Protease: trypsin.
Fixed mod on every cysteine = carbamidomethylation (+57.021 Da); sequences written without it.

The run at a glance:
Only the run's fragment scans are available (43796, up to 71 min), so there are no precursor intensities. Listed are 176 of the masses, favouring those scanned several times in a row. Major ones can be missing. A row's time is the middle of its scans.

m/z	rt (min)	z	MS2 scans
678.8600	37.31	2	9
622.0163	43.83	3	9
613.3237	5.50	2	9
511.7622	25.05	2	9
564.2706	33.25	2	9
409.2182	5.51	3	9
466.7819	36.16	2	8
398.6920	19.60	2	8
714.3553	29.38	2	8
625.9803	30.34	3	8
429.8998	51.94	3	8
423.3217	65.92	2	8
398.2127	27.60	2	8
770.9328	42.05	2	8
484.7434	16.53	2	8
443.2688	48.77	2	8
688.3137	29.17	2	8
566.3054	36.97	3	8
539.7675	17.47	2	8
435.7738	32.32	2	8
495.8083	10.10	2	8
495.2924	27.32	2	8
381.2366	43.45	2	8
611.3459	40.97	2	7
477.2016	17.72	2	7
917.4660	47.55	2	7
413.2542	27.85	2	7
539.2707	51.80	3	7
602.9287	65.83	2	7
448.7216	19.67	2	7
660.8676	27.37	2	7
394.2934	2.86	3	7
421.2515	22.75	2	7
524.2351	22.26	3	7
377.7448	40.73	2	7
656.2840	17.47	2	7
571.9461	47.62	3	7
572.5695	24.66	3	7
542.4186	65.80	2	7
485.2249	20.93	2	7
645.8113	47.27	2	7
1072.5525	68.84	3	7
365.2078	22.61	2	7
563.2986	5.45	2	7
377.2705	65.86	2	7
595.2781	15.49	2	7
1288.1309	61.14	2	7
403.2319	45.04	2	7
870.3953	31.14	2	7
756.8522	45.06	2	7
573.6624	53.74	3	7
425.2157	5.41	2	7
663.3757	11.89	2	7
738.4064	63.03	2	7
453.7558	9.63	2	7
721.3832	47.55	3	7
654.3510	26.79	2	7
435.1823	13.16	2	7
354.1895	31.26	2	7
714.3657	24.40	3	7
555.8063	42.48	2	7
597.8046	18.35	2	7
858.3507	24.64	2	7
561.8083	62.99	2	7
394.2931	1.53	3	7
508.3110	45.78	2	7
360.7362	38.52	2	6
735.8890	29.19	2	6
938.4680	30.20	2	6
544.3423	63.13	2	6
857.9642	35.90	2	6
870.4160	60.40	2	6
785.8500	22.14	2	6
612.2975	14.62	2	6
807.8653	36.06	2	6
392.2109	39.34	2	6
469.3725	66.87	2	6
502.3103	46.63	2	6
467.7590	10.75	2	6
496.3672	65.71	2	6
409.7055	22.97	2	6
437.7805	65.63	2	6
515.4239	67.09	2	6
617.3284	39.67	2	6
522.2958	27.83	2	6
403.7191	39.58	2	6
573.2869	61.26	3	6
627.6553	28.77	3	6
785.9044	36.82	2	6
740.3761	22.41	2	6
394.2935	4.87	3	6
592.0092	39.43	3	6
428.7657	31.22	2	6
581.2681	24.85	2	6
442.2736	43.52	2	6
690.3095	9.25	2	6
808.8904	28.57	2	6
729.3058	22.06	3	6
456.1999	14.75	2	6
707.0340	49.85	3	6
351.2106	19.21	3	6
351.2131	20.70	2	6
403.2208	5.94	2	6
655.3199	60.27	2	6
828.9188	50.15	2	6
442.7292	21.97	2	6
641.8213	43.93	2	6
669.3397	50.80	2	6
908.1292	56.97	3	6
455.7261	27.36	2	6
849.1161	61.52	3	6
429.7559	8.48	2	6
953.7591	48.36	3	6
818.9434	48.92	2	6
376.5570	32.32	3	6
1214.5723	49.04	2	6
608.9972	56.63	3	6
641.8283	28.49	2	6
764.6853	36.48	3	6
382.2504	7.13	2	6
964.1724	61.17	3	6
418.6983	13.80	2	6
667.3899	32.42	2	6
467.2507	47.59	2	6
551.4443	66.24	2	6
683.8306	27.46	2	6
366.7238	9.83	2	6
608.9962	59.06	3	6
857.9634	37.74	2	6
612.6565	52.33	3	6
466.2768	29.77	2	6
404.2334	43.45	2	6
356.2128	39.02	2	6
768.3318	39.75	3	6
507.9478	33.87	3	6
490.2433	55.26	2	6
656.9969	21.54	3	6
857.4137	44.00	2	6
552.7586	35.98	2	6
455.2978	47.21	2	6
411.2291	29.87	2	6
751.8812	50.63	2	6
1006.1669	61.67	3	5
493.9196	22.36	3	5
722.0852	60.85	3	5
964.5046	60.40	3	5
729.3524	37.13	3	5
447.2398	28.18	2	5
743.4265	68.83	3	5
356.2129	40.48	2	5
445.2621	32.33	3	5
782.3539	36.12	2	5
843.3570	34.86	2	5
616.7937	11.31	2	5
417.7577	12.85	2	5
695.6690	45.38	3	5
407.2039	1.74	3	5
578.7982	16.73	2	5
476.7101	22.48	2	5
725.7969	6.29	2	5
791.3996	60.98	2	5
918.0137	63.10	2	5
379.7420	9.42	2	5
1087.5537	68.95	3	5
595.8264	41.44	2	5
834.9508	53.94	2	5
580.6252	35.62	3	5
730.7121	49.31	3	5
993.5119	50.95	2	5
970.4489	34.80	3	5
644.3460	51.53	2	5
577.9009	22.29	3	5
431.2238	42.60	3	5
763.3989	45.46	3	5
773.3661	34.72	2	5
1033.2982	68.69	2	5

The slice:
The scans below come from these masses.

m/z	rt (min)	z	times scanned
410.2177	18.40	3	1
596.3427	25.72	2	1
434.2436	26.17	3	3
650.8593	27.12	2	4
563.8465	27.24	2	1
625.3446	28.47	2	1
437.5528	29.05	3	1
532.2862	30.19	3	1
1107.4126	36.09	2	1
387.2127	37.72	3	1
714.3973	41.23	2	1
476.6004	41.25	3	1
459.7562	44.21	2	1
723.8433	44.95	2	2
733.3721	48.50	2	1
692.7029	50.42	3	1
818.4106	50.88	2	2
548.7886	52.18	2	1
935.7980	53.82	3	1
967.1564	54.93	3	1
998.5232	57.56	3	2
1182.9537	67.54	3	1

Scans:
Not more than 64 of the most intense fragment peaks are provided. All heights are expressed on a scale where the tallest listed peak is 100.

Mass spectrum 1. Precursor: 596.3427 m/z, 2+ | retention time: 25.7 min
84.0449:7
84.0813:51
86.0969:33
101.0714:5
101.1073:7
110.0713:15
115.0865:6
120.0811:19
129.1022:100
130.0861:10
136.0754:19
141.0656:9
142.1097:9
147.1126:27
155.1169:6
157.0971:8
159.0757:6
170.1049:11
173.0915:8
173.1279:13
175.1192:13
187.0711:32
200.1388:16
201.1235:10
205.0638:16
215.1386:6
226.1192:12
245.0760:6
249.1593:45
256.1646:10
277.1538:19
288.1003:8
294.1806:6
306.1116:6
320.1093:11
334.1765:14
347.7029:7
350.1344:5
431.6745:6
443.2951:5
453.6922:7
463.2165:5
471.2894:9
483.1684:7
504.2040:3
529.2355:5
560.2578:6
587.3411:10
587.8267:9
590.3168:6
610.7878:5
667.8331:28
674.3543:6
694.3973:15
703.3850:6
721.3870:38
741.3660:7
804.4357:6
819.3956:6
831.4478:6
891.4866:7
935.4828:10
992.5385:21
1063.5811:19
Ranked matches: {"KATGLPAATSFK": 0.99}
Marked peaks:
| m/z | ion |
|---|---|
| 84.0813 | imm(K-NH3) |
| 86.0969 | imm(L/I) |
| 101.1073 | a1 |
| 120.0811 | imm(F) |
| 129.1022 | y1-H2O |
| 130.0861 | y1-NH3 |
| 147.1126 | y1 |
| 200.1388 | b2 |
| 277.1538 | y2-NH3 |
| 294.1806 | y2 |
| 443.2951 | a5 |
| 471.2894 | b5 |
| 587.8267 | parent-NH3++ |
| 721.3870 | y7 |
| 891.4866 | y9 |
| 992.5385 | y10 |
| 1063.5811 | y11 |

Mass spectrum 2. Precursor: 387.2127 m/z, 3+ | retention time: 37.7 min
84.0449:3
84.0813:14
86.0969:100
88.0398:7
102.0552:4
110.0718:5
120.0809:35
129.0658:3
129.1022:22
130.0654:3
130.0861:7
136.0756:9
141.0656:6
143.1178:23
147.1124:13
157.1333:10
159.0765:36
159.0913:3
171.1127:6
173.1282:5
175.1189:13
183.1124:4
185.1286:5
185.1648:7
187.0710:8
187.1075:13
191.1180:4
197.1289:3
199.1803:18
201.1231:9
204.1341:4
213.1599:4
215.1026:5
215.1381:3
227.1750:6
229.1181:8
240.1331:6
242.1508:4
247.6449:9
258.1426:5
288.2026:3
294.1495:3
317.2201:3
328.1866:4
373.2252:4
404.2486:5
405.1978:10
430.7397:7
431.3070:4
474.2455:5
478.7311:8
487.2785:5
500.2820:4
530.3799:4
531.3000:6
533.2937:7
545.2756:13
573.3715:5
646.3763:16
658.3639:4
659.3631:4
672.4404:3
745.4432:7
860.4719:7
Ranked matches: {"DALDVLEKEK": 0.99}
Marked peaks:
| m/z | ion |
|---|---|
| 84.0449 | imm(E-H2O) |
| 84.0813 | imm(K-NH3) |
| 86.0969 | imm(L/I) |
| 88.0398 | a1 |
| 102.0552 | imm(E) |
| 129.1022 | y1-H2O |
| 130.0861 | y1-NH3 |
| 147.1124 | y1 |
| 159.0765 | a2 |
| 187.0710 | b2 |
| 258.1426 | y2-H2O |
| 328.1866 | LDV internal |
| 373.2252 | y6++ |
| 404.2486 | y3 |
| 430.7397 | y7++ |
| 487.2785 | y8++ |
| 533.2937 | y4 |
| 646.3763 | y5 |
| 745.4432 | y6 |
| 860.4719 | y7 |

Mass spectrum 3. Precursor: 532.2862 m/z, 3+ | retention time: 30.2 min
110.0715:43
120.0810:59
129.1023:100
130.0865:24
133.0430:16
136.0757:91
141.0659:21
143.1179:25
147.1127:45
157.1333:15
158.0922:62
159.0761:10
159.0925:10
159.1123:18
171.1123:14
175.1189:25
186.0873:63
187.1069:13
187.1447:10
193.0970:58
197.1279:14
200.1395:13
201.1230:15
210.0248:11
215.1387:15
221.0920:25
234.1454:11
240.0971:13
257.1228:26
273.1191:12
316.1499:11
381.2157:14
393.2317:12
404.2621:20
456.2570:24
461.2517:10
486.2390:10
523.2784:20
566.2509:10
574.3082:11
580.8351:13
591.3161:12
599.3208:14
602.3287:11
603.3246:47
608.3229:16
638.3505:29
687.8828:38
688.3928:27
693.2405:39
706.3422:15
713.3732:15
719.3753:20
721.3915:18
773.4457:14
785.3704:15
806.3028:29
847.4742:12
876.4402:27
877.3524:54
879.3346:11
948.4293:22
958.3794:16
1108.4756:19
Ranked matches: {"GYVDTVIKAEDTRK": 0.99}
Marked peaks:
| m/z | ion |
|---|---|
| 129.1023 | y1-H2O |
| 130.0865 | y1-NH3 |
| 136.0757 | imm(Y) |
| 147.1127 | y1 |
| 193.0970 | a2 |
| 221.0920 | b2 |
| 316.1499 | VDT internal |
| 404.2621 | y3 |
| 580.8351 | y10++ |
| 638.3505 | y11++ |
| 687.8828 | y12++ |
| 719.3753 | y6 |

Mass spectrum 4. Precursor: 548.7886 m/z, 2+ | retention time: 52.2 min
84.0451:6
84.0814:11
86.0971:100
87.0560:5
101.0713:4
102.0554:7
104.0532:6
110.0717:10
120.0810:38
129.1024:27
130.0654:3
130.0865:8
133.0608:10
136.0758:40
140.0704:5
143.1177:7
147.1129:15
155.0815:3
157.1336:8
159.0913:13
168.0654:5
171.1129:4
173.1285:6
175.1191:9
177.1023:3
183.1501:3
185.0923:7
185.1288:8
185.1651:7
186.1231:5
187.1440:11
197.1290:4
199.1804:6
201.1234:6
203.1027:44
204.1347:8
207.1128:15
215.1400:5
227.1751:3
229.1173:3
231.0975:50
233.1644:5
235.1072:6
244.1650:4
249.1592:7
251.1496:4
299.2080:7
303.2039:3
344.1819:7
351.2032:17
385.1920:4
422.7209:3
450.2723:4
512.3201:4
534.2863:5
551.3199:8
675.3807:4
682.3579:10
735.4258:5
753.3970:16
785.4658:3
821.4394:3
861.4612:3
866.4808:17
Ranked matches: {"TELAMSIFGK": 0.99}
Marked peaks:
| m/z | ion |
|---|---|
| 84.0451 | imm(E-H2O) |
| 84.0814 | imm(K-NH3) |
| 86.0971 | imm(L/I) |
| 102.0554 | imm(E) |
| 104.0532 | imm(M) |
| 120.0810 | imm(F) |
| 129.1024 | y1-H2O |
| 130.0865 | y1-NH3 |
| 147.1129 | y1 |
| 157.1336 | LA-CO internal |
| 173.1285 | SI-CO internal |
| 185.1288 | LA internal |
| 186.1231 | y2-H2O |
| 201.1234 | SI internal |
| 203.1027 | a2 |
| 204.1347 | y2 |
| 231.0975 | b2 |
| 344.1819 | b3 |
| 351.2032 | y3 |
| 551.3199 | y5 |
| 682.3579 | y6 |
| 753.3970 | y7 |
| 866.4808 | y8 |

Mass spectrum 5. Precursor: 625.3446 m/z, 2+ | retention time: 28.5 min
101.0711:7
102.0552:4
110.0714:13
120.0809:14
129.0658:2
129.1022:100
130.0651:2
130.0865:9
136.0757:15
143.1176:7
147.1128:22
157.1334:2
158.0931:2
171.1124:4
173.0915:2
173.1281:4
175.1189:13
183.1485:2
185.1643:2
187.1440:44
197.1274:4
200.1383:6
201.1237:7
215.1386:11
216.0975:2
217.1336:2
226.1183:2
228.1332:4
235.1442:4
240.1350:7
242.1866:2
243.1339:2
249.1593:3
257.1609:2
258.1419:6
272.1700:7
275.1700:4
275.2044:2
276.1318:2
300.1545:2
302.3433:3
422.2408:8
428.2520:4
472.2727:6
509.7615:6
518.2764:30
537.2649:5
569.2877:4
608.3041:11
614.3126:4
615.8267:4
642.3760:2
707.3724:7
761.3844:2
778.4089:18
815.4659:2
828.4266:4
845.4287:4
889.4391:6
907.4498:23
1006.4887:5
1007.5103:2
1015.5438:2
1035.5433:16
Ranked matches: {"TIKEAVADFQK": 0.99}
Marked peaks:
| m/z | ion |
|---|---|
| 101.0711 | imm(Q) |
| 102.0552 | imm(E) |
| 120.0809 | imm(F) |
| 129.1022 | y1-H2O |
| 130.0865 | y1-NH3 |
| 143.1176 | AV-CO internal |
| 147.1128 | y1 |
| 171.1124 | AV internal |
| 187.1440 | a2 |
| 197.1274 | b2-H2O |
| 215.1386 | b2 |
| 242.1866 | IK internal |
| 257.1609 | y2-H2O |
| 258.1419 | y2-NH3 |
| 275.1700 | y2 |
| 276.1318 | FQ internal |
| 300.1545 | EAV internal |
| 422.2408 | y3 |
| 428.2520 | KEAV internal |
| 472.2727 | b4 |
| 509.7615 | y9-NH3++ |
| 518.2764 | y9++ |
| 537.2649 | y4 |
| 608.3041 | y5 |
| 642.3760 | b6 |
| 707.3724 | y6 |
| 761.3844 | y7-NH3 |
| 778.4089 | y7 |
| 889.4391 | y8-H2O |
| 907.4498 | y8 |
| 1035.5433 | y9 |

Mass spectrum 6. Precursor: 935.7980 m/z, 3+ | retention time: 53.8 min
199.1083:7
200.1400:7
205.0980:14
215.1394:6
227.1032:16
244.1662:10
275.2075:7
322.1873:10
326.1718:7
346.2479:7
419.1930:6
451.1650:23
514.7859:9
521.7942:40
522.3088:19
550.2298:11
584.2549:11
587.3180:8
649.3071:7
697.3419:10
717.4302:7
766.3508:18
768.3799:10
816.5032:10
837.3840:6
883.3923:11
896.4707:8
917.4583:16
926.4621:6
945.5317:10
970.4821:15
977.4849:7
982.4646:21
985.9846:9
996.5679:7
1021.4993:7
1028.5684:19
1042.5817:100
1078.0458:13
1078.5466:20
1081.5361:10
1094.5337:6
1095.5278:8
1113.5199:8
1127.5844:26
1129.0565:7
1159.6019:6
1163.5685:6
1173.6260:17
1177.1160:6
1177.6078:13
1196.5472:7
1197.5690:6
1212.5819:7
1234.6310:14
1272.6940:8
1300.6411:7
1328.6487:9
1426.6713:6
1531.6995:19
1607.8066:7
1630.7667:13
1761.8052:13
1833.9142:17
Ranked matches: {"FGMDVVLAHPEGYDVMPEVEEIAKK selected as M+2": 0.99}
Marked peaks:
| m/z | ion |
|---|---|
| 199.1083 | PE-CO internal |
| 200.1400 | AK internal |
| 205.0980 | b2 |
| 227.1032 | PE internal |
| 275.2075 | y2 |
| 322.1873 | LAH internal |
| 326.1718 | PEV internal |
| 346.2479 | y3 |
| 451.1650 | b4 |
| 521.7942 | y9++ |
| 550.2298 | b5 |
| 584.2549 | PEVEE internal |
| 587.3180 | y10++ |
| 649.3071 | b6 |
| 697.3419 | PEVEEI internal |
| 766.3508 | b14++ |
| 917.4583 | y16++ |
| 945.5317 | y8 |
| 970.4821 | b9 |
| 985.9846 | y17++ |
| 1021.4993 | y18++ |
| 1042.5817 | y9 |
| 1078.0458 | y19++ |
| 1078.5466 | y19++ isotope |
| 1127.5844 | y20++ |
| 1173.6260 | y10 |
| 1177.1160 | y21++ |
| 1177.6078 | y21++ isotope |
| 1234.6310 | y22++ |
| 1272.6940 | y11 |
| 1328.6487 | y24++ |
| 1531.6995 | b14 |
| 1607.8066 | y14 |
| 1630.7667 | b15 |
| 1761.8052 | b16 |
| 1833.9142 | y16 |

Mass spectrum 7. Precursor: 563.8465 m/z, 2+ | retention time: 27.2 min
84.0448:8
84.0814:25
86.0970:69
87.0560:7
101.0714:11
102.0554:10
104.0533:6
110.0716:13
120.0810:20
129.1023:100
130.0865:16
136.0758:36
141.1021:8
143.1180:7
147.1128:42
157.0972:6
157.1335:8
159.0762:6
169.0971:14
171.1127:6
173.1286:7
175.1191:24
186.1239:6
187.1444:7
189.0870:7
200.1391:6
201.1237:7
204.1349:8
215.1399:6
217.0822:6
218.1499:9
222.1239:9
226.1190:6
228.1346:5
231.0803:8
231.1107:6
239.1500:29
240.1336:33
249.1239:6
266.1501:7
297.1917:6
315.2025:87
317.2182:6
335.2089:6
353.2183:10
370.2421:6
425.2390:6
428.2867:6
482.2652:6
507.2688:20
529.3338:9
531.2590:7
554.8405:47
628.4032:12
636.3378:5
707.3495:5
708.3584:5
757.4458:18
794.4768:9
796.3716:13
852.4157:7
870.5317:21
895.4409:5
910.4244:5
Ranked matches: {"QKIEVTIPAK": 0.99}
Marked peaks:
| m/z | ion |
|---|---|
| 84.0448 | imm(E-H2O) |
| 84.0814 | imm(K-NH3) |
| 86.0970 | imm(L/I) |
| 101.0714 | a1 |
| 102.0554 | imm(E) |
| 129.1023 | y1-H2O |
| 130.0865 | y1-NH3 |
| 141.1021 | PA-CO internal |
| 147.1128 | y1 |
| 169.0971 | PA internal |
| 187.1444 | TI-CO internal |
| 200.1391 | y2-H2O |
| 201.1237 | y2-NH3 |
| 215.1399 | TI internal |
| 218.1499 | y2 |
| 239.1500 | b2-H2O |
| 240.1336 | b2-NH3 |
| 297.1917 | y3-H2O |
| 315.2025 | y3 |
| 353.2183 | b3-NH3 |
| 370.2421 | b3 |
| 428.2867 | y4 |
| 482.2652 | b4-NH3 |
| 529.3338 | y5 |
| 554.8405 | parent-H2O++ |
| 628.4032 | y6 |
| 757.4458 | y7 |
| 794.4768 | b7-H2O |
| 870.5317 | y8 |

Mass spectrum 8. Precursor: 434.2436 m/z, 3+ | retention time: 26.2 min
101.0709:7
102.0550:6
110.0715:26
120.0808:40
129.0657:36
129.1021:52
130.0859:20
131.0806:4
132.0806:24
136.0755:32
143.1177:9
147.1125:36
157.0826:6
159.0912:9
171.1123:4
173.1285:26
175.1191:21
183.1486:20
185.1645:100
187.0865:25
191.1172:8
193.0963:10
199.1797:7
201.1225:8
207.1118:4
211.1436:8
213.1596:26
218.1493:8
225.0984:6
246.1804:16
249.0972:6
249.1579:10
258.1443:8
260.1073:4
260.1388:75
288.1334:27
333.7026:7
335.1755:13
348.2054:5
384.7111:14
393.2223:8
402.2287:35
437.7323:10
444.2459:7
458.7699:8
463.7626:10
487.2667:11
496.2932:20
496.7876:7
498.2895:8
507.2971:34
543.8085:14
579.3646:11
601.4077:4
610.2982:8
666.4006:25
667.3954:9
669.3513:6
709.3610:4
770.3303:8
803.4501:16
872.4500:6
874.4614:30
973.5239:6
Ranked matches: {"TWPLHSPHVVK": 0.75, "TWPIHSPHVVK": 0.20}
The I/L forms fit the peaks equally well.
Marked peaks for the leading candidate:
| m/z | ion |
|---|---|
| 110.0715 | imm(H) |
| 129.1021 | y1-H2O |
| 130.0859 | y1-NH3 |
| 147.1125 | y1 |
| 159.0912 | imm(W) |
| 173.1285 | y3++ |
| 246.1804 | y2 |
| 260.1388 | a2 |
| 288.1334 | b2 |
| 333.7026 | y6++ |
| 348.2054 | PLH internal |
| 393.2223 | y7-H2O++ |
| 402.2287 | y7++ |
| 458.7699 | y8++ |
| 498.2895 | y9-H2O++ |
| 507.2971 | y9++ |
| 579.3646 | y5 |
| 803.4501 | y7 |

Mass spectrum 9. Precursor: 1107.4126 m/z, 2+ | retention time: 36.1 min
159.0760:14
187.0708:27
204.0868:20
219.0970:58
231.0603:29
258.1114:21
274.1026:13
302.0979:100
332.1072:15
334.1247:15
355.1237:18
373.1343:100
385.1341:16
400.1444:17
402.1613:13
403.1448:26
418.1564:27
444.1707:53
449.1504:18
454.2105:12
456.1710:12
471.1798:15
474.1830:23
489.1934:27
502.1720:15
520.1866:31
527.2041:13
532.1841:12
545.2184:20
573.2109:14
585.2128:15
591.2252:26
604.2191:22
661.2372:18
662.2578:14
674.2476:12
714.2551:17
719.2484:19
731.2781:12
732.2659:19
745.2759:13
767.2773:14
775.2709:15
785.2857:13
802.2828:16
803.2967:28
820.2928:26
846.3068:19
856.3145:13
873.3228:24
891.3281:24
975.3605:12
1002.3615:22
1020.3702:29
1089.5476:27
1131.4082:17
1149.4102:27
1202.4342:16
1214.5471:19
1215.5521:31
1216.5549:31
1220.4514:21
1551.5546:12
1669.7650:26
Ranked matches: {"SDSGAADDTAEEATDDAAADDAE selected as M+1": 0.99}
Marked peaks:
| m/z | ion |
|---|---|
| 219.0970 | y2 |
| 302.0979 | ADD internal |
| 332.1072 | DDT internal |
| 334.1247 | y3 |
| 373.1343 | AADD internal |
| 400.1444 | b5-H2O |
| 403.1448 | ADDT internal |
| 418.1564 | b5 |
| 449.1504 | y4 |
| 471.1798 | b6-H2O |
| 489.1934 | b6 |
| 502.1720 | y5-H2O |
| 520.1866 | y5 |
| 573.2109 | y6-H2O |
| 591.2252 | y6 |
| 604.2191 | b7 |
| 662.2578 | y7 |
| 719.2484 | b8 |
| 802.2828 | b9-H2O |
| 820.2928 | b9 |
| 873.3228 | b10-H2O |
| 891.3281 | b10 |
| 975.3605 | y10-H2O |
| 1002.3615 | b11-H2O |
| 1020.3702 | b11 |
| 1131.4082 | b12-H2O |
| 1149.4102 | b12 |
| 1202.4342 | b13-H2O |
| 1220.4514 | b13 |
| 1551.5546 | b16 |

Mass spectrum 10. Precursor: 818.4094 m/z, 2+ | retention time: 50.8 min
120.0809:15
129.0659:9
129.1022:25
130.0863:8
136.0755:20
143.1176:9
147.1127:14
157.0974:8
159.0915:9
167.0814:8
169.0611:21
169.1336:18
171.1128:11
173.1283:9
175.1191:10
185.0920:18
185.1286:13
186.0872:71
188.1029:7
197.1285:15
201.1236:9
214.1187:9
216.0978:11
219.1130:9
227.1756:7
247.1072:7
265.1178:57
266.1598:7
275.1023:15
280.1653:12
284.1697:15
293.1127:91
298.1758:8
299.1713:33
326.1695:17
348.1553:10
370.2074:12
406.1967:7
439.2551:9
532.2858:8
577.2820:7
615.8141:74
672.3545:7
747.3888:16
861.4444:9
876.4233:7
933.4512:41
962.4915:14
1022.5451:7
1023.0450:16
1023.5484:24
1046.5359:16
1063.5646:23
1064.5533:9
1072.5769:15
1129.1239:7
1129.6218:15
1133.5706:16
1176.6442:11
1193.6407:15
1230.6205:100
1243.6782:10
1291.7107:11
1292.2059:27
Ranked matches: {"EYIPSIGEGIEEATK": 0.99}
Marked peaks:
| m/z | ion |
|---|---|
| 129.1022 | y1-H2O |
| 130.0863 | y1-NH3 |
| 136.0755 | imm(Y) |
| 143.1176 | IG-CO internal |
| 147.1127 | y1 |
| 157.0974 | PS-CO internal |
| 167.0814 | PS-H2O internal |
| 171.1128 | IG internal |
| 173.1283 | SI-CO internal |
| 185.0920 | PS internal |
| 201.1236 | SI internal |
| 265.1178 | a2 |
| 275.1023 | b2-H2O |
| 280.1653 | IPS-H2O internal |
| 293.1127 | b2 |
| 298.1758 | IPS internal |
| 406.1967 | b3 |
| 577.2820 | y5 |
| 615.8141 | y12++ |
| 672.3545 | y13++ |
| 747.3888 | y7 |
| 876.4233 | y8 |
| 933.4512 | y9 |
| 1046.5359 | y10 |
| 1133.5706 | y11 |
| 1230.6205 | y12 |

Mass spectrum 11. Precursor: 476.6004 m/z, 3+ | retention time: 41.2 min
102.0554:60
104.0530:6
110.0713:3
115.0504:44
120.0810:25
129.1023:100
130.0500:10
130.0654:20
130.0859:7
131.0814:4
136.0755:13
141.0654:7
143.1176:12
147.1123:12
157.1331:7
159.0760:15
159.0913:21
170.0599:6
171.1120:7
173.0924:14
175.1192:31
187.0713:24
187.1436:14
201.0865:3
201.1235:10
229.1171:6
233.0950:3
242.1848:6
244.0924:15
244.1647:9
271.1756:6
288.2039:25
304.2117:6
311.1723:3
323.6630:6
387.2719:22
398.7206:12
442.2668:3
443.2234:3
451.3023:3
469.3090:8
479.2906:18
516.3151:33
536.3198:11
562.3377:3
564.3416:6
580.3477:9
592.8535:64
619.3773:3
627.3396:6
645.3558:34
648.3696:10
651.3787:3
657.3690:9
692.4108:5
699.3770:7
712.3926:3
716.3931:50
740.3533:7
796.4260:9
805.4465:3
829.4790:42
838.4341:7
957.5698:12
Ranked matches: {"GGEGGIKLAEEVLR": 0.50, "GGEGGIKLAEEVIR": 0.50}
The I/L forms fit the peaks equally well.
Marked peaks for the leading candidate:
| m/z | ion |
|---|---|
| 102.0554 | imm(E) |
| 115.0504 | b2 |
| 143.1176 | GI-CO internal |
| 159.0760 | GE-CO internal |
| 171.1120 | GI internal |
| 173.0924 | AE-CO internal |
| 175.1192 | y1 |
| 187.0713 | GE internal |
| 201.0865 | AE internal |
| 201.1235 | EV-CO internal |
| 229.1171 | EV internal |
| 242.1848 | IK internal |
| 244.0924 | b3 |
| 271.1756 | y2-NH3 |
| 288.2039 | y2 |
| 387.2719 | y3 |
| 442.2668 | KLAE internal |
| 479.2906 | y8++ |
| 516.3151 | y4 |
| 564.3416 | y10++ |
| 592.8535 | y11++ |
| 627.3396 | b13++ |
| 645.3558 | y5 |
| 648.3696 | y12-H2O++ |
| 657.3690 | y12++ |
| 712.3926 | b8 |
| 716.3931 | y6 |
| 829.4790 | y7 |
| 957.5698 | y8 |

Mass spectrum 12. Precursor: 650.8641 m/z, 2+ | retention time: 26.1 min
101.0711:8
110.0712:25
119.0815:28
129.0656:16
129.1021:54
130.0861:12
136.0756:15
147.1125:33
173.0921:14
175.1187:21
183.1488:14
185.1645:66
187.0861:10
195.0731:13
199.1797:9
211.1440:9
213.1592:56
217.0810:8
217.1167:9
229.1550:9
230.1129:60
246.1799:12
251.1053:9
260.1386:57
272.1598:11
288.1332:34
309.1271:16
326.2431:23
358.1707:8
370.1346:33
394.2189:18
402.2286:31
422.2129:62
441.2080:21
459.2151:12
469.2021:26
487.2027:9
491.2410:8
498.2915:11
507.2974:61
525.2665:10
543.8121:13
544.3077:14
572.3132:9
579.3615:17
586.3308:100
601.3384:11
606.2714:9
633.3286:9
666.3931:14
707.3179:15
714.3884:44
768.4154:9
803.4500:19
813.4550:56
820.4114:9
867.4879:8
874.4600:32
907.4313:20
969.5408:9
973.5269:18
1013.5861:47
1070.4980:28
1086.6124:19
Ranked matches: {"TWPLHSPHVVK": 0.75, "TWPIHSPHVVK": 0.20}
The I/L forms fit the peaks equally well.
Marked peaks for the leading candidate:
| m/z | ion |
|---|---|
| 110.0712 | imm(H) |
| 129.1021 | y1-H2O |
| 130.0861 | y1-NH3 |
| 147.1125 | y1 |
| 229.1550 | y2-NH3 |
| 246.1799 | y2 |
| 260.1386 | a2 |
| 288.1332 | b2 |
| 402.2286 | y7++ |
| 498.2915 | y9-H2O++ |
| 507.2974 | y9++ |
| 579.3615 | y5 |
| 666.3931 | y6 |
| 803.4500 | y7 |
| 1013.5861 | y9 |
Likely also present: TQYSLTDDQTK, charge 2, m/z 650.31; its peaks: b2 230.1129, y4 491.2410, y5 606.2714, y6 707.3179, y8 907.4313, y9 1070.4980

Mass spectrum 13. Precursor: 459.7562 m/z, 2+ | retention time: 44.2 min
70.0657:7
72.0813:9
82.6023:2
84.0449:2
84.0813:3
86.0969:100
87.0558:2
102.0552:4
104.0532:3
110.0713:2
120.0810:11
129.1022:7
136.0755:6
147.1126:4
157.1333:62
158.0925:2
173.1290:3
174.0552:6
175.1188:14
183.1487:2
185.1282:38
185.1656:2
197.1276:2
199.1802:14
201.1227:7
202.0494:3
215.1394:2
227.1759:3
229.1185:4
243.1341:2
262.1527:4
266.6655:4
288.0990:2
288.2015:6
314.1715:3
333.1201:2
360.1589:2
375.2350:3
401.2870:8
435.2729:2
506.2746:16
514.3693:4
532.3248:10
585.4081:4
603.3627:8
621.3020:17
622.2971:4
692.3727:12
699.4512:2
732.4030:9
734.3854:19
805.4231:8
Ranked matches: {"LALDMISR": 0.99}
Marked peaks:
| m/z | ion |
|---|---|
| 86.0969 | imm(L/I) |
| 104.0532 | imm(M) |
| 157.1333 | a2 |
| 158.0925 | y1-NH3 |
| 173.1290 | IS-CO internal |
| 175.1188 | y1 |
| 185.1282 | b2 |
| 201.1227 | IS internal |
| 229.1185 | LD internal |
| 262.1527 | y2 |
| 360.1589 | LDM internal |
| 375.2350 | y3 |
| 506.2746 | y4 |
| 621.3020 | y5 |
| 734.3854 | y6 |
| 805.4231 | y7 |
Likely also present: ALEAPLFR, charge 2, m/z 458.77; its peaks: b3 314.1715, y3 435.2729, y4 532.3248, y5 603.3627, y6 732.4030

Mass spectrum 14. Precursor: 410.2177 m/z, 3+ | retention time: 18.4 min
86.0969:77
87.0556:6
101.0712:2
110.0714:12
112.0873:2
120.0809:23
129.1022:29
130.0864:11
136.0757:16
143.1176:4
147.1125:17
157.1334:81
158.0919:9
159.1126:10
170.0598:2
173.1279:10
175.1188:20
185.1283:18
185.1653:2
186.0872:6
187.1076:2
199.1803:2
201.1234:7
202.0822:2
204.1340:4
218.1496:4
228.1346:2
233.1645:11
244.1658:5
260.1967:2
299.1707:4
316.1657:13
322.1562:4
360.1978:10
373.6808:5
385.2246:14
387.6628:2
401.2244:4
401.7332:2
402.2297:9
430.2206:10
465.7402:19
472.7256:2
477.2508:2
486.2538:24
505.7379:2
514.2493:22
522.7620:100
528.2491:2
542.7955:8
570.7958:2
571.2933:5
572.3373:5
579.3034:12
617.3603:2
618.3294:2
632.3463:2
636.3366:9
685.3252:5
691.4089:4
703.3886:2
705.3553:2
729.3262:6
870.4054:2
Ranked matches: {"ALNAIDRDANR": 0.99}
Marked peaks:
| m/z | ion |
|---|---|
| 86.0969 | imm(L/I) |
| 87.0556 | imm(N) |
| 112.0873 | imm(R-NH3) |
| 157.1334 | a2 |
| 158.0919 | y1-NH3 |
| 175.1188 | y1 |
| 185.1283 | b2 |
| 186.0872 | NA internal |
| 228.1346 | LN internal |
| 299.1707 | b3 |
| 316.1657 | y5++ |
| 360.1978 | y3 |
| 373.6808 | y6++ |
| 430.2206 | y7++ |
| 465.7402 | y8++ |
| 514.2493 | y9-NH3++ |
| 522.7620 | y9++ |
| 570.7958 | y10-NH3++ |
| 579.3034 | y10++ |
| 729.3262 | y6-NH3 |

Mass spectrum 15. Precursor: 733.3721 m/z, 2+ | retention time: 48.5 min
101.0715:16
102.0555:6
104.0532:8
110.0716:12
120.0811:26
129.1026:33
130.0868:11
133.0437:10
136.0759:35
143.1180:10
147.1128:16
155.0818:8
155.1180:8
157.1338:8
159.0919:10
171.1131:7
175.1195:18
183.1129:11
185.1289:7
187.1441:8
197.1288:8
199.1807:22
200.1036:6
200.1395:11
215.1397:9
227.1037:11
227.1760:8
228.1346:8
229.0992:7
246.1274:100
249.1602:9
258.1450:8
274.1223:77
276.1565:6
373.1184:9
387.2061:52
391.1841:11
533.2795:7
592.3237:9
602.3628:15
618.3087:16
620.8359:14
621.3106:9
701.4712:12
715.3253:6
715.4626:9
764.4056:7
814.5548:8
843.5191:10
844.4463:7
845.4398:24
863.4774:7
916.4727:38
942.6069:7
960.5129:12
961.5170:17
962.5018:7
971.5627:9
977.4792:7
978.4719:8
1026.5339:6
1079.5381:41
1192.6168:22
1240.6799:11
Ranked matches: no reliable match

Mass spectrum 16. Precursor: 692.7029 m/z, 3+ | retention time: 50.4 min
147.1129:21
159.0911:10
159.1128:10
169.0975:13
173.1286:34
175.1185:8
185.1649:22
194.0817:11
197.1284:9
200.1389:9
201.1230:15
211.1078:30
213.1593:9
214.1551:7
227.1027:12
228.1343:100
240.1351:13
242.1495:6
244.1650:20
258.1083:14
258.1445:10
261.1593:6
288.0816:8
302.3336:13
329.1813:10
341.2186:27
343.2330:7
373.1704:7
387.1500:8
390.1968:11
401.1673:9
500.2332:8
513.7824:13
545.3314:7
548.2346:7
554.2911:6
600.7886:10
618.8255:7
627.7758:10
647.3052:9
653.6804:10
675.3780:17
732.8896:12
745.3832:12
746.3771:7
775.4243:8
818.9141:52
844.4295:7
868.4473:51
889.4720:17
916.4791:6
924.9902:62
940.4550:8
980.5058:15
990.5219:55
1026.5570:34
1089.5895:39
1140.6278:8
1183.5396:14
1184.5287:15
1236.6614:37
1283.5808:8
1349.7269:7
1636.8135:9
Ranked matches: {"VQLVGDDLFVTNTERLEK": 0.99}
Marked peaks:
| m/z | ion |
|---|---|
| 147.1129 | y1 |
| 173.1286 | VT-CO internal |
| 185.1649 | LV-CO internal |
| 200.1389 | a2 |
| 201.1230 | VT internal |
| 211.1078 | b2-NH3 |
| 213.1593 | LV internal |
| 214.1551 | QL-CO internal |
| 228.1343 | b2 |
| 242.1495 | QL internal |
| 258.1445 | y2-H2O |
| 261.1593 | LF internal |
| 288.0816 | GDD internal |
| 329.1813 | y5-NH3++ |
| 341.2186 | b3 |
| 387.1500 | VGDD internal |
| 401.1673 | GDDL internal |
| 618.8255 | y10++ |
| 675.3780 | y11++ |
| 732.8896 | y12++ |
| 775.4243 | y6 |
| 818.9141 | y14++ |
| 844.4295 | b15++ |
| 868.4473 | y15++ |
| 889.4720 | y7 |
| 916.4791 | y16-NH3++ |
| 924.9902 | y16++ |
| 980.5058 | y17-NH3++ |
| 990.5219 | y8 |
| 1089.5895 | y9 |
| 1236.6614 | y10 |
| 1349.7269 | y11 |
| 1636.8135 | y14 |

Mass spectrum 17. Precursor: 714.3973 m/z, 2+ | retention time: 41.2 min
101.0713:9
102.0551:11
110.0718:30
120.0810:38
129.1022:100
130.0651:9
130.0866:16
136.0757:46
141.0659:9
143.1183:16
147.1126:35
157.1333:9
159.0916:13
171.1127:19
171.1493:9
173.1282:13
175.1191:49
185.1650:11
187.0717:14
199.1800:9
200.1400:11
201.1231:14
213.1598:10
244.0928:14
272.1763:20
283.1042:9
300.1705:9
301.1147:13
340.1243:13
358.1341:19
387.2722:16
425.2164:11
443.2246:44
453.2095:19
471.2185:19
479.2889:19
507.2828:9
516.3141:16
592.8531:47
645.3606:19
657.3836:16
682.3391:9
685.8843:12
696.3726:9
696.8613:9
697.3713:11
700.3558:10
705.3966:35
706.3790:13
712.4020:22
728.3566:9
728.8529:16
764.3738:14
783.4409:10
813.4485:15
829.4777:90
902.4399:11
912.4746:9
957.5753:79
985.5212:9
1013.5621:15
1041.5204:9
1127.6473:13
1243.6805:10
Ranked matches: {"GGEGGIKLAEEVLR": 0.50, "GGEGGIKLAEEVIR": 0.50}
The I/L forms fit the peaks equally well.
Marked peaks for the leading candidate:
| m/z | ion |
|---|---|
| 102.0551 | imm(E) |
| 143.1183 | GI-CO internal |
| 171.1127 | GI internal |
| 175.1191 | y1 |
| 185.1650 | VL-CO internal |
| 187.0717 | GE internal |
| 213.1598 | VL internal |
| 244.0928 | b3 |
| 283.1042 | b4-H2O |
| 301.1147 | b4 |
| 340.1243 | b5-H2O |
| 358.1341 | b5 |
| 387.2722 | y3 |
| 443.2246 | a6 |
| 453.2095 | b6-H2O |
| 471.2185 | b6 |
| 479.2889 | y8++ |
| 516.3141 | y4 |
| 592.8531 | y11++ |
| 645.3606 | y5 |
| 657.3836 | y12++ |
| 685.8843 | y13++ |
| 705.3966 | parent-H2O++ |
| 712.4020 | b8 |
| 783.4409 | b9 |
| 829.4777 | y7 |
| 912.4746 | b10 |
| 957.5753 | y8 |
| 1041.5204 | b11 |

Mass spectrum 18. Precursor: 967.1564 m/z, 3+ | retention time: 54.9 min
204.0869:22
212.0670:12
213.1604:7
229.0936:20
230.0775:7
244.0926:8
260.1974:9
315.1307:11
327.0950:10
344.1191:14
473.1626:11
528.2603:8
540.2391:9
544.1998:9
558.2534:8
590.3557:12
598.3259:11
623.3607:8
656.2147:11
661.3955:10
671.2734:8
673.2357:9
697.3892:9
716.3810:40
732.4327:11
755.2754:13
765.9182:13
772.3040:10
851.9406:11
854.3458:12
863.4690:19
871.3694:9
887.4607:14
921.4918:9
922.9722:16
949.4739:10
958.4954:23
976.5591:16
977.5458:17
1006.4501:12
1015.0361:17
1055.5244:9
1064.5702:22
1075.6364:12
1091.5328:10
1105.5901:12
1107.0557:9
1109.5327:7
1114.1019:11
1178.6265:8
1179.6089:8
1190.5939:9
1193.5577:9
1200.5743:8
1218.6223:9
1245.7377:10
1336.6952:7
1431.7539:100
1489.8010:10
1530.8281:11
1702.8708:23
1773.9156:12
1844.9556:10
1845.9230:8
Ranked matches: {"NNDEAEVVLAAAGDVPTQEIMAASDKLK": 0.90}
Marked peaks:
| m/z | ion |
|---|---|
| 212.0670 | b2-NH3 |
| 213.1604 | VL internal |
| 229.0936 | b2 |
| 230.0775 | ND internal |
| 244.0926 | AGD internal |
| 260.1974 | y2 |
| 315.1307 | AAGD internal |
| 327.0950 | b3-NH3 |
| 344.1191 | b3 |
| 473.1626 | b4 |
| 544.1998 | b5 |
| 590.3557 | y5 |
| 656.2147 | b6-NH3 |
| 661.3955 | y6 |
| 673.2357 | b6 |
| 716.3810 | y13++ |
| 732.4327 | y7 |
| 755.2754 | b7-NH3 |
| 765.9182 | y14++ |
| 772.3040 | b7 |
| 851.9406 | y16++ |
| 854.3458 | b8-NH3 |
| 863.4690 | y8 |
| 871.3694 | b8 |
| 887.4607 | y17++ |
| 922.9722 | y18++ |
| 949.4739 | y19-H2O++ |
| 958.4954 | y19++ |
| 976.5591 | y9 |
| 1015.0361 | y20++ |
| 1064.5702 | y21++ |
| 1105.5901 | y10 |
| 1109.5327 | b11-NH3 |
| 1114.1019 | y22++ |
| 1178.6265 | y23++ |
| 1431.7539 | y13 |
| 1530.8281 | y14 |
| 1702.8708 | y16 |
| 1773.9156 | y17 |
| 1844.9556 | y18 |

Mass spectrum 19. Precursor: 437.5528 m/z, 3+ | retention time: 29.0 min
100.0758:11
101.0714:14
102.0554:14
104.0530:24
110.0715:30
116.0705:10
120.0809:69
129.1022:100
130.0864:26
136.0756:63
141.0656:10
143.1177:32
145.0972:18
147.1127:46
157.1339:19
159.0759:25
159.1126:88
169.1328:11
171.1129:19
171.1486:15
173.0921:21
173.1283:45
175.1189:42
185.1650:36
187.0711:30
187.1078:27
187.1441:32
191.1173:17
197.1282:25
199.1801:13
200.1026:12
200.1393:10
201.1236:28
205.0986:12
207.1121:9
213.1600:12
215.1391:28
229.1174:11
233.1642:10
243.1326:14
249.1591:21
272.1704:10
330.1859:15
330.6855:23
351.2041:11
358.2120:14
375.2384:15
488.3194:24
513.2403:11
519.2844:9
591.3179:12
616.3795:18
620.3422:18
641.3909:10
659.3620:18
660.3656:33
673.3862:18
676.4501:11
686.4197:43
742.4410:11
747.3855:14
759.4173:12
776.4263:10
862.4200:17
Ranked matches: {"ATLYDLDDKEK": 0.80}
Marked peaks:
| m/z | ion |
|---|---|
| 102.0554 | imm(E) |
| 129.1022 | y1-H2O |
| 130.0864 | y1-NH3 |
| 136.0756 | imm(Y) |
| 145.0972 | a2 |
| 147.1127 | y1 |
| 173.0921 | b2 |
| 513.2403 | y8++ |
| 519.2844 | y4 |
| 747.3855 | y6 |
| 862.4200 | y7 |

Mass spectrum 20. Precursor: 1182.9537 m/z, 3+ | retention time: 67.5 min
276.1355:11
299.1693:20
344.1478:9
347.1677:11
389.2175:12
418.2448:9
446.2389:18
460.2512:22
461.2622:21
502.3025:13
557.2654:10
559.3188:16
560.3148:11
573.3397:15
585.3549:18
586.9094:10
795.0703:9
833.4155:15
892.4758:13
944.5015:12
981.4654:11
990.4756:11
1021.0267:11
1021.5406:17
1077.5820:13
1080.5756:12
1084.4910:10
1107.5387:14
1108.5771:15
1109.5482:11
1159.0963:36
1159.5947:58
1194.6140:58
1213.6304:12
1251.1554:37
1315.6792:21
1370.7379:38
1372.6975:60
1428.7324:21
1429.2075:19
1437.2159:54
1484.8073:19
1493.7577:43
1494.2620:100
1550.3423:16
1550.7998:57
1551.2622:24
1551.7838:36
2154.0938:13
Ranked matches: {"AVAGFLLENEIAYIQEAVENPERPFVAILGGSK selected as M+2": 0.80, "AVAGFLLEN(deam)EIAYIQEAVENPERPFVAILGGSK selected as M+1": 0.10}
The 1 Da shift has two readings: isotope or deamidation.
Marked peaks for the leading candidate:
| m/z | ion |
|---|---|
| 299.1693 | b4 |
| 446.2389 | b5 |
| 461.2622 | y5 |
| 559.3188 | b6 |
| 892.4758 | y17++ |
| 1021.0267 | y19++ |
| 1077.5820 | y20++ |
| 1159.0963 | y21++ |
| 1159.5947 | y21++ isotope |
| 1194.6140 | y22++ |
| 1251.1554 | y23++ |
| 1315.6792 | y24++ |
| 1372.6975 | y25++ |
| 1437.2159 | y26++ |
| 1484.8073 | y14 |
| 1493.7577 | y27++ |
| 1494.2620 | y27++ isotope |

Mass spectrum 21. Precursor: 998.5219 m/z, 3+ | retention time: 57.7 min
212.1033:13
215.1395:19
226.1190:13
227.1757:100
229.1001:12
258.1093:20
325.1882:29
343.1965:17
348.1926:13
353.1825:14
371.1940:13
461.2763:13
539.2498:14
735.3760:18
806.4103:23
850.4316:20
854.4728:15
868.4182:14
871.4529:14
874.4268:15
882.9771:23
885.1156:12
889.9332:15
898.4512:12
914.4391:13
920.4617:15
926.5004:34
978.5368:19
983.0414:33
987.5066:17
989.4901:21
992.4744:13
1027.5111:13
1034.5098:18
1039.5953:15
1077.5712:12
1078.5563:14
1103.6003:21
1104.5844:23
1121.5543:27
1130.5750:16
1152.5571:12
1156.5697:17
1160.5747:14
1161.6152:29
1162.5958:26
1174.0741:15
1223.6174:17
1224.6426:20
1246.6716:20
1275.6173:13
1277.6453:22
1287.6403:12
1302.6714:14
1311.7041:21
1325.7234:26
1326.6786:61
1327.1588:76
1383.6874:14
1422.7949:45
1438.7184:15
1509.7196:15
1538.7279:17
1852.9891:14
Ranked matches: {"EAGIEGLDEILSGPTAITFVKGDFIEAAK selected as M+2": 0.90}
Marked peaks:
| m/z | ion |
|---|---|
| 258.1093 | b3 |
| 343.1965 | a4 |
| 348.1926 | TFV internal |
| 353.1825 | b4-H2O |
| 371.1940 | b4 |
| 461.2763 | ITFV internal |
| 539.2498 | b6-H2O |
| 850.4316 | y8 |
| 854.4728 | y16++ |
| 882.9771 | y17++ |
| 926.5004 | y18++ |
| 978.5368 | y9 |
| 983.0414 | y19++ |
| 1027.5111 | b10 |
| 1039.5953 | y20++ |
| 1161.6152 | y22++ |
| 1246.6716 | y24++ |
| 1302.6714 | y25-NH3++ |
| 1325.7234 | y12 |

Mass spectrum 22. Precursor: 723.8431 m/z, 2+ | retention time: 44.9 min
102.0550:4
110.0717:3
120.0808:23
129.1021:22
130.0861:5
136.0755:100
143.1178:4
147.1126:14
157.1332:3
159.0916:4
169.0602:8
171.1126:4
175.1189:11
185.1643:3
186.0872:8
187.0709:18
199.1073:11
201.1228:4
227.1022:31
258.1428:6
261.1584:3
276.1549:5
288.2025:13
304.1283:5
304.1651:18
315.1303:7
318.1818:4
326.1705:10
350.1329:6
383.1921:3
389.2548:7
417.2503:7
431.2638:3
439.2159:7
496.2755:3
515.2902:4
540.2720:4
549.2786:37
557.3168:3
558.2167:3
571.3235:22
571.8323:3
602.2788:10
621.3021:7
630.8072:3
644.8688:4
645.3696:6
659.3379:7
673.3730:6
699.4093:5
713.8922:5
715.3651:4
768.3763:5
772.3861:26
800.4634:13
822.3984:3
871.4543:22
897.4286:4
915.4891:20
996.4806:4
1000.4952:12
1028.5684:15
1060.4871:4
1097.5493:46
Ranked matches: {"EGYPEVGLYYEK": 0.99}
Marked peaks:
| m/z | ion |
|---|---|
| 102.0550 | a1 |
| 129.1021 | y1-H2O |
| 130.0861 | y1-NH3 |
| 136.0755 | imm(Y) |
| 143.1178 | GL-CO internal |
| 147.1126 | y1 |
| 169.0602 | b2-H2O |
| 171.1126 | GL internal |
| 187.0709 | b2 |
| 199.1073 | PE-CO internal |
| 227.1022 | PE internal |
| 258.1428 | y2-H2O |
| 276.1549 | y2 |
| 326.1705 | PEV internal |
| 350.1329 | b3 |
| 383.1921 | PEVG internal |
| 439.2159 | y3 |
| 496.2755 | PEVGL internal |
| 540.2720 | y9-H2O++ |
| 549.2786 | y9++ |
| 558.2167 | b5-H2O |
| 602.2788 | y4 |
| 630.8072 | y10++ |
| 659.3379 | PEVGLY internal |
| 715.3651 | y5 |
| 772.3861 | y6 |
| 871.4543 | y7 |
| 1000.4952 | y8 |
| 1097.5493 | y9 |
Likely also present: VGFLLDTKGPEIR, charge 2, m/z 722.91; its peaks: y1 175.1189, y2 288.2025, b3 304.1651, b4 417.2503, y6 699.4093, y7 800.4634, y8 915.4891, y9 1028.5684

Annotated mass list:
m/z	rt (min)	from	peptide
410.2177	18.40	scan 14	ALNAIDRDANR
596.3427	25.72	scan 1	KATGLPAATSFK
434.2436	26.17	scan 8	TWPLHSPHVVK (I or L uncertain)
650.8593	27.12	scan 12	TWPLHSPHVVK (I or L uncertain)
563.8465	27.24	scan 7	QKIEVTIPAK
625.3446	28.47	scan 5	TIKEAVADFQK
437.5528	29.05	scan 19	ATLYDLDDKEK (uncertain)
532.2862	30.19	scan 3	GYVDTVIKAEDTRK
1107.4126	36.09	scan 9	SDSGAADDTAEEATDDAAADDAE selected as M+1
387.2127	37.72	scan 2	DALDVLEKEK
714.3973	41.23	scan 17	GGEGGIKLAEEVLR (I or L uncertain)
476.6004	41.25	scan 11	GGEGGIKLAEEVLR (I or L uncertain)
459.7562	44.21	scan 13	LALDMISR
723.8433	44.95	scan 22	EGYPEVGLYYEK
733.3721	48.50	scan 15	unlabelled
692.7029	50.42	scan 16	VQLVGDDLFVTNTERLEK
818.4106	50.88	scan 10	EYIPSIGEGIEEATK
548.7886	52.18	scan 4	TELAMSIFGK
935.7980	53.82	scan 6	FGMDVVLAHPEGYDVMPEVEEIAKK selected as M+2
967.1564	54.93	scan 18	NNDEAEVVLAAAGDVPTQEIMAASDKLK
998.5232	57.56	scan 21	EAGIEGLDEILSGPTAITFVKGDFIEAAK selected as M+2
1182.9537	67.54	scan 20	AVAGFLLENEIAYIQEAVENPERPFVAILGGSK selected as M+2 (uncertain)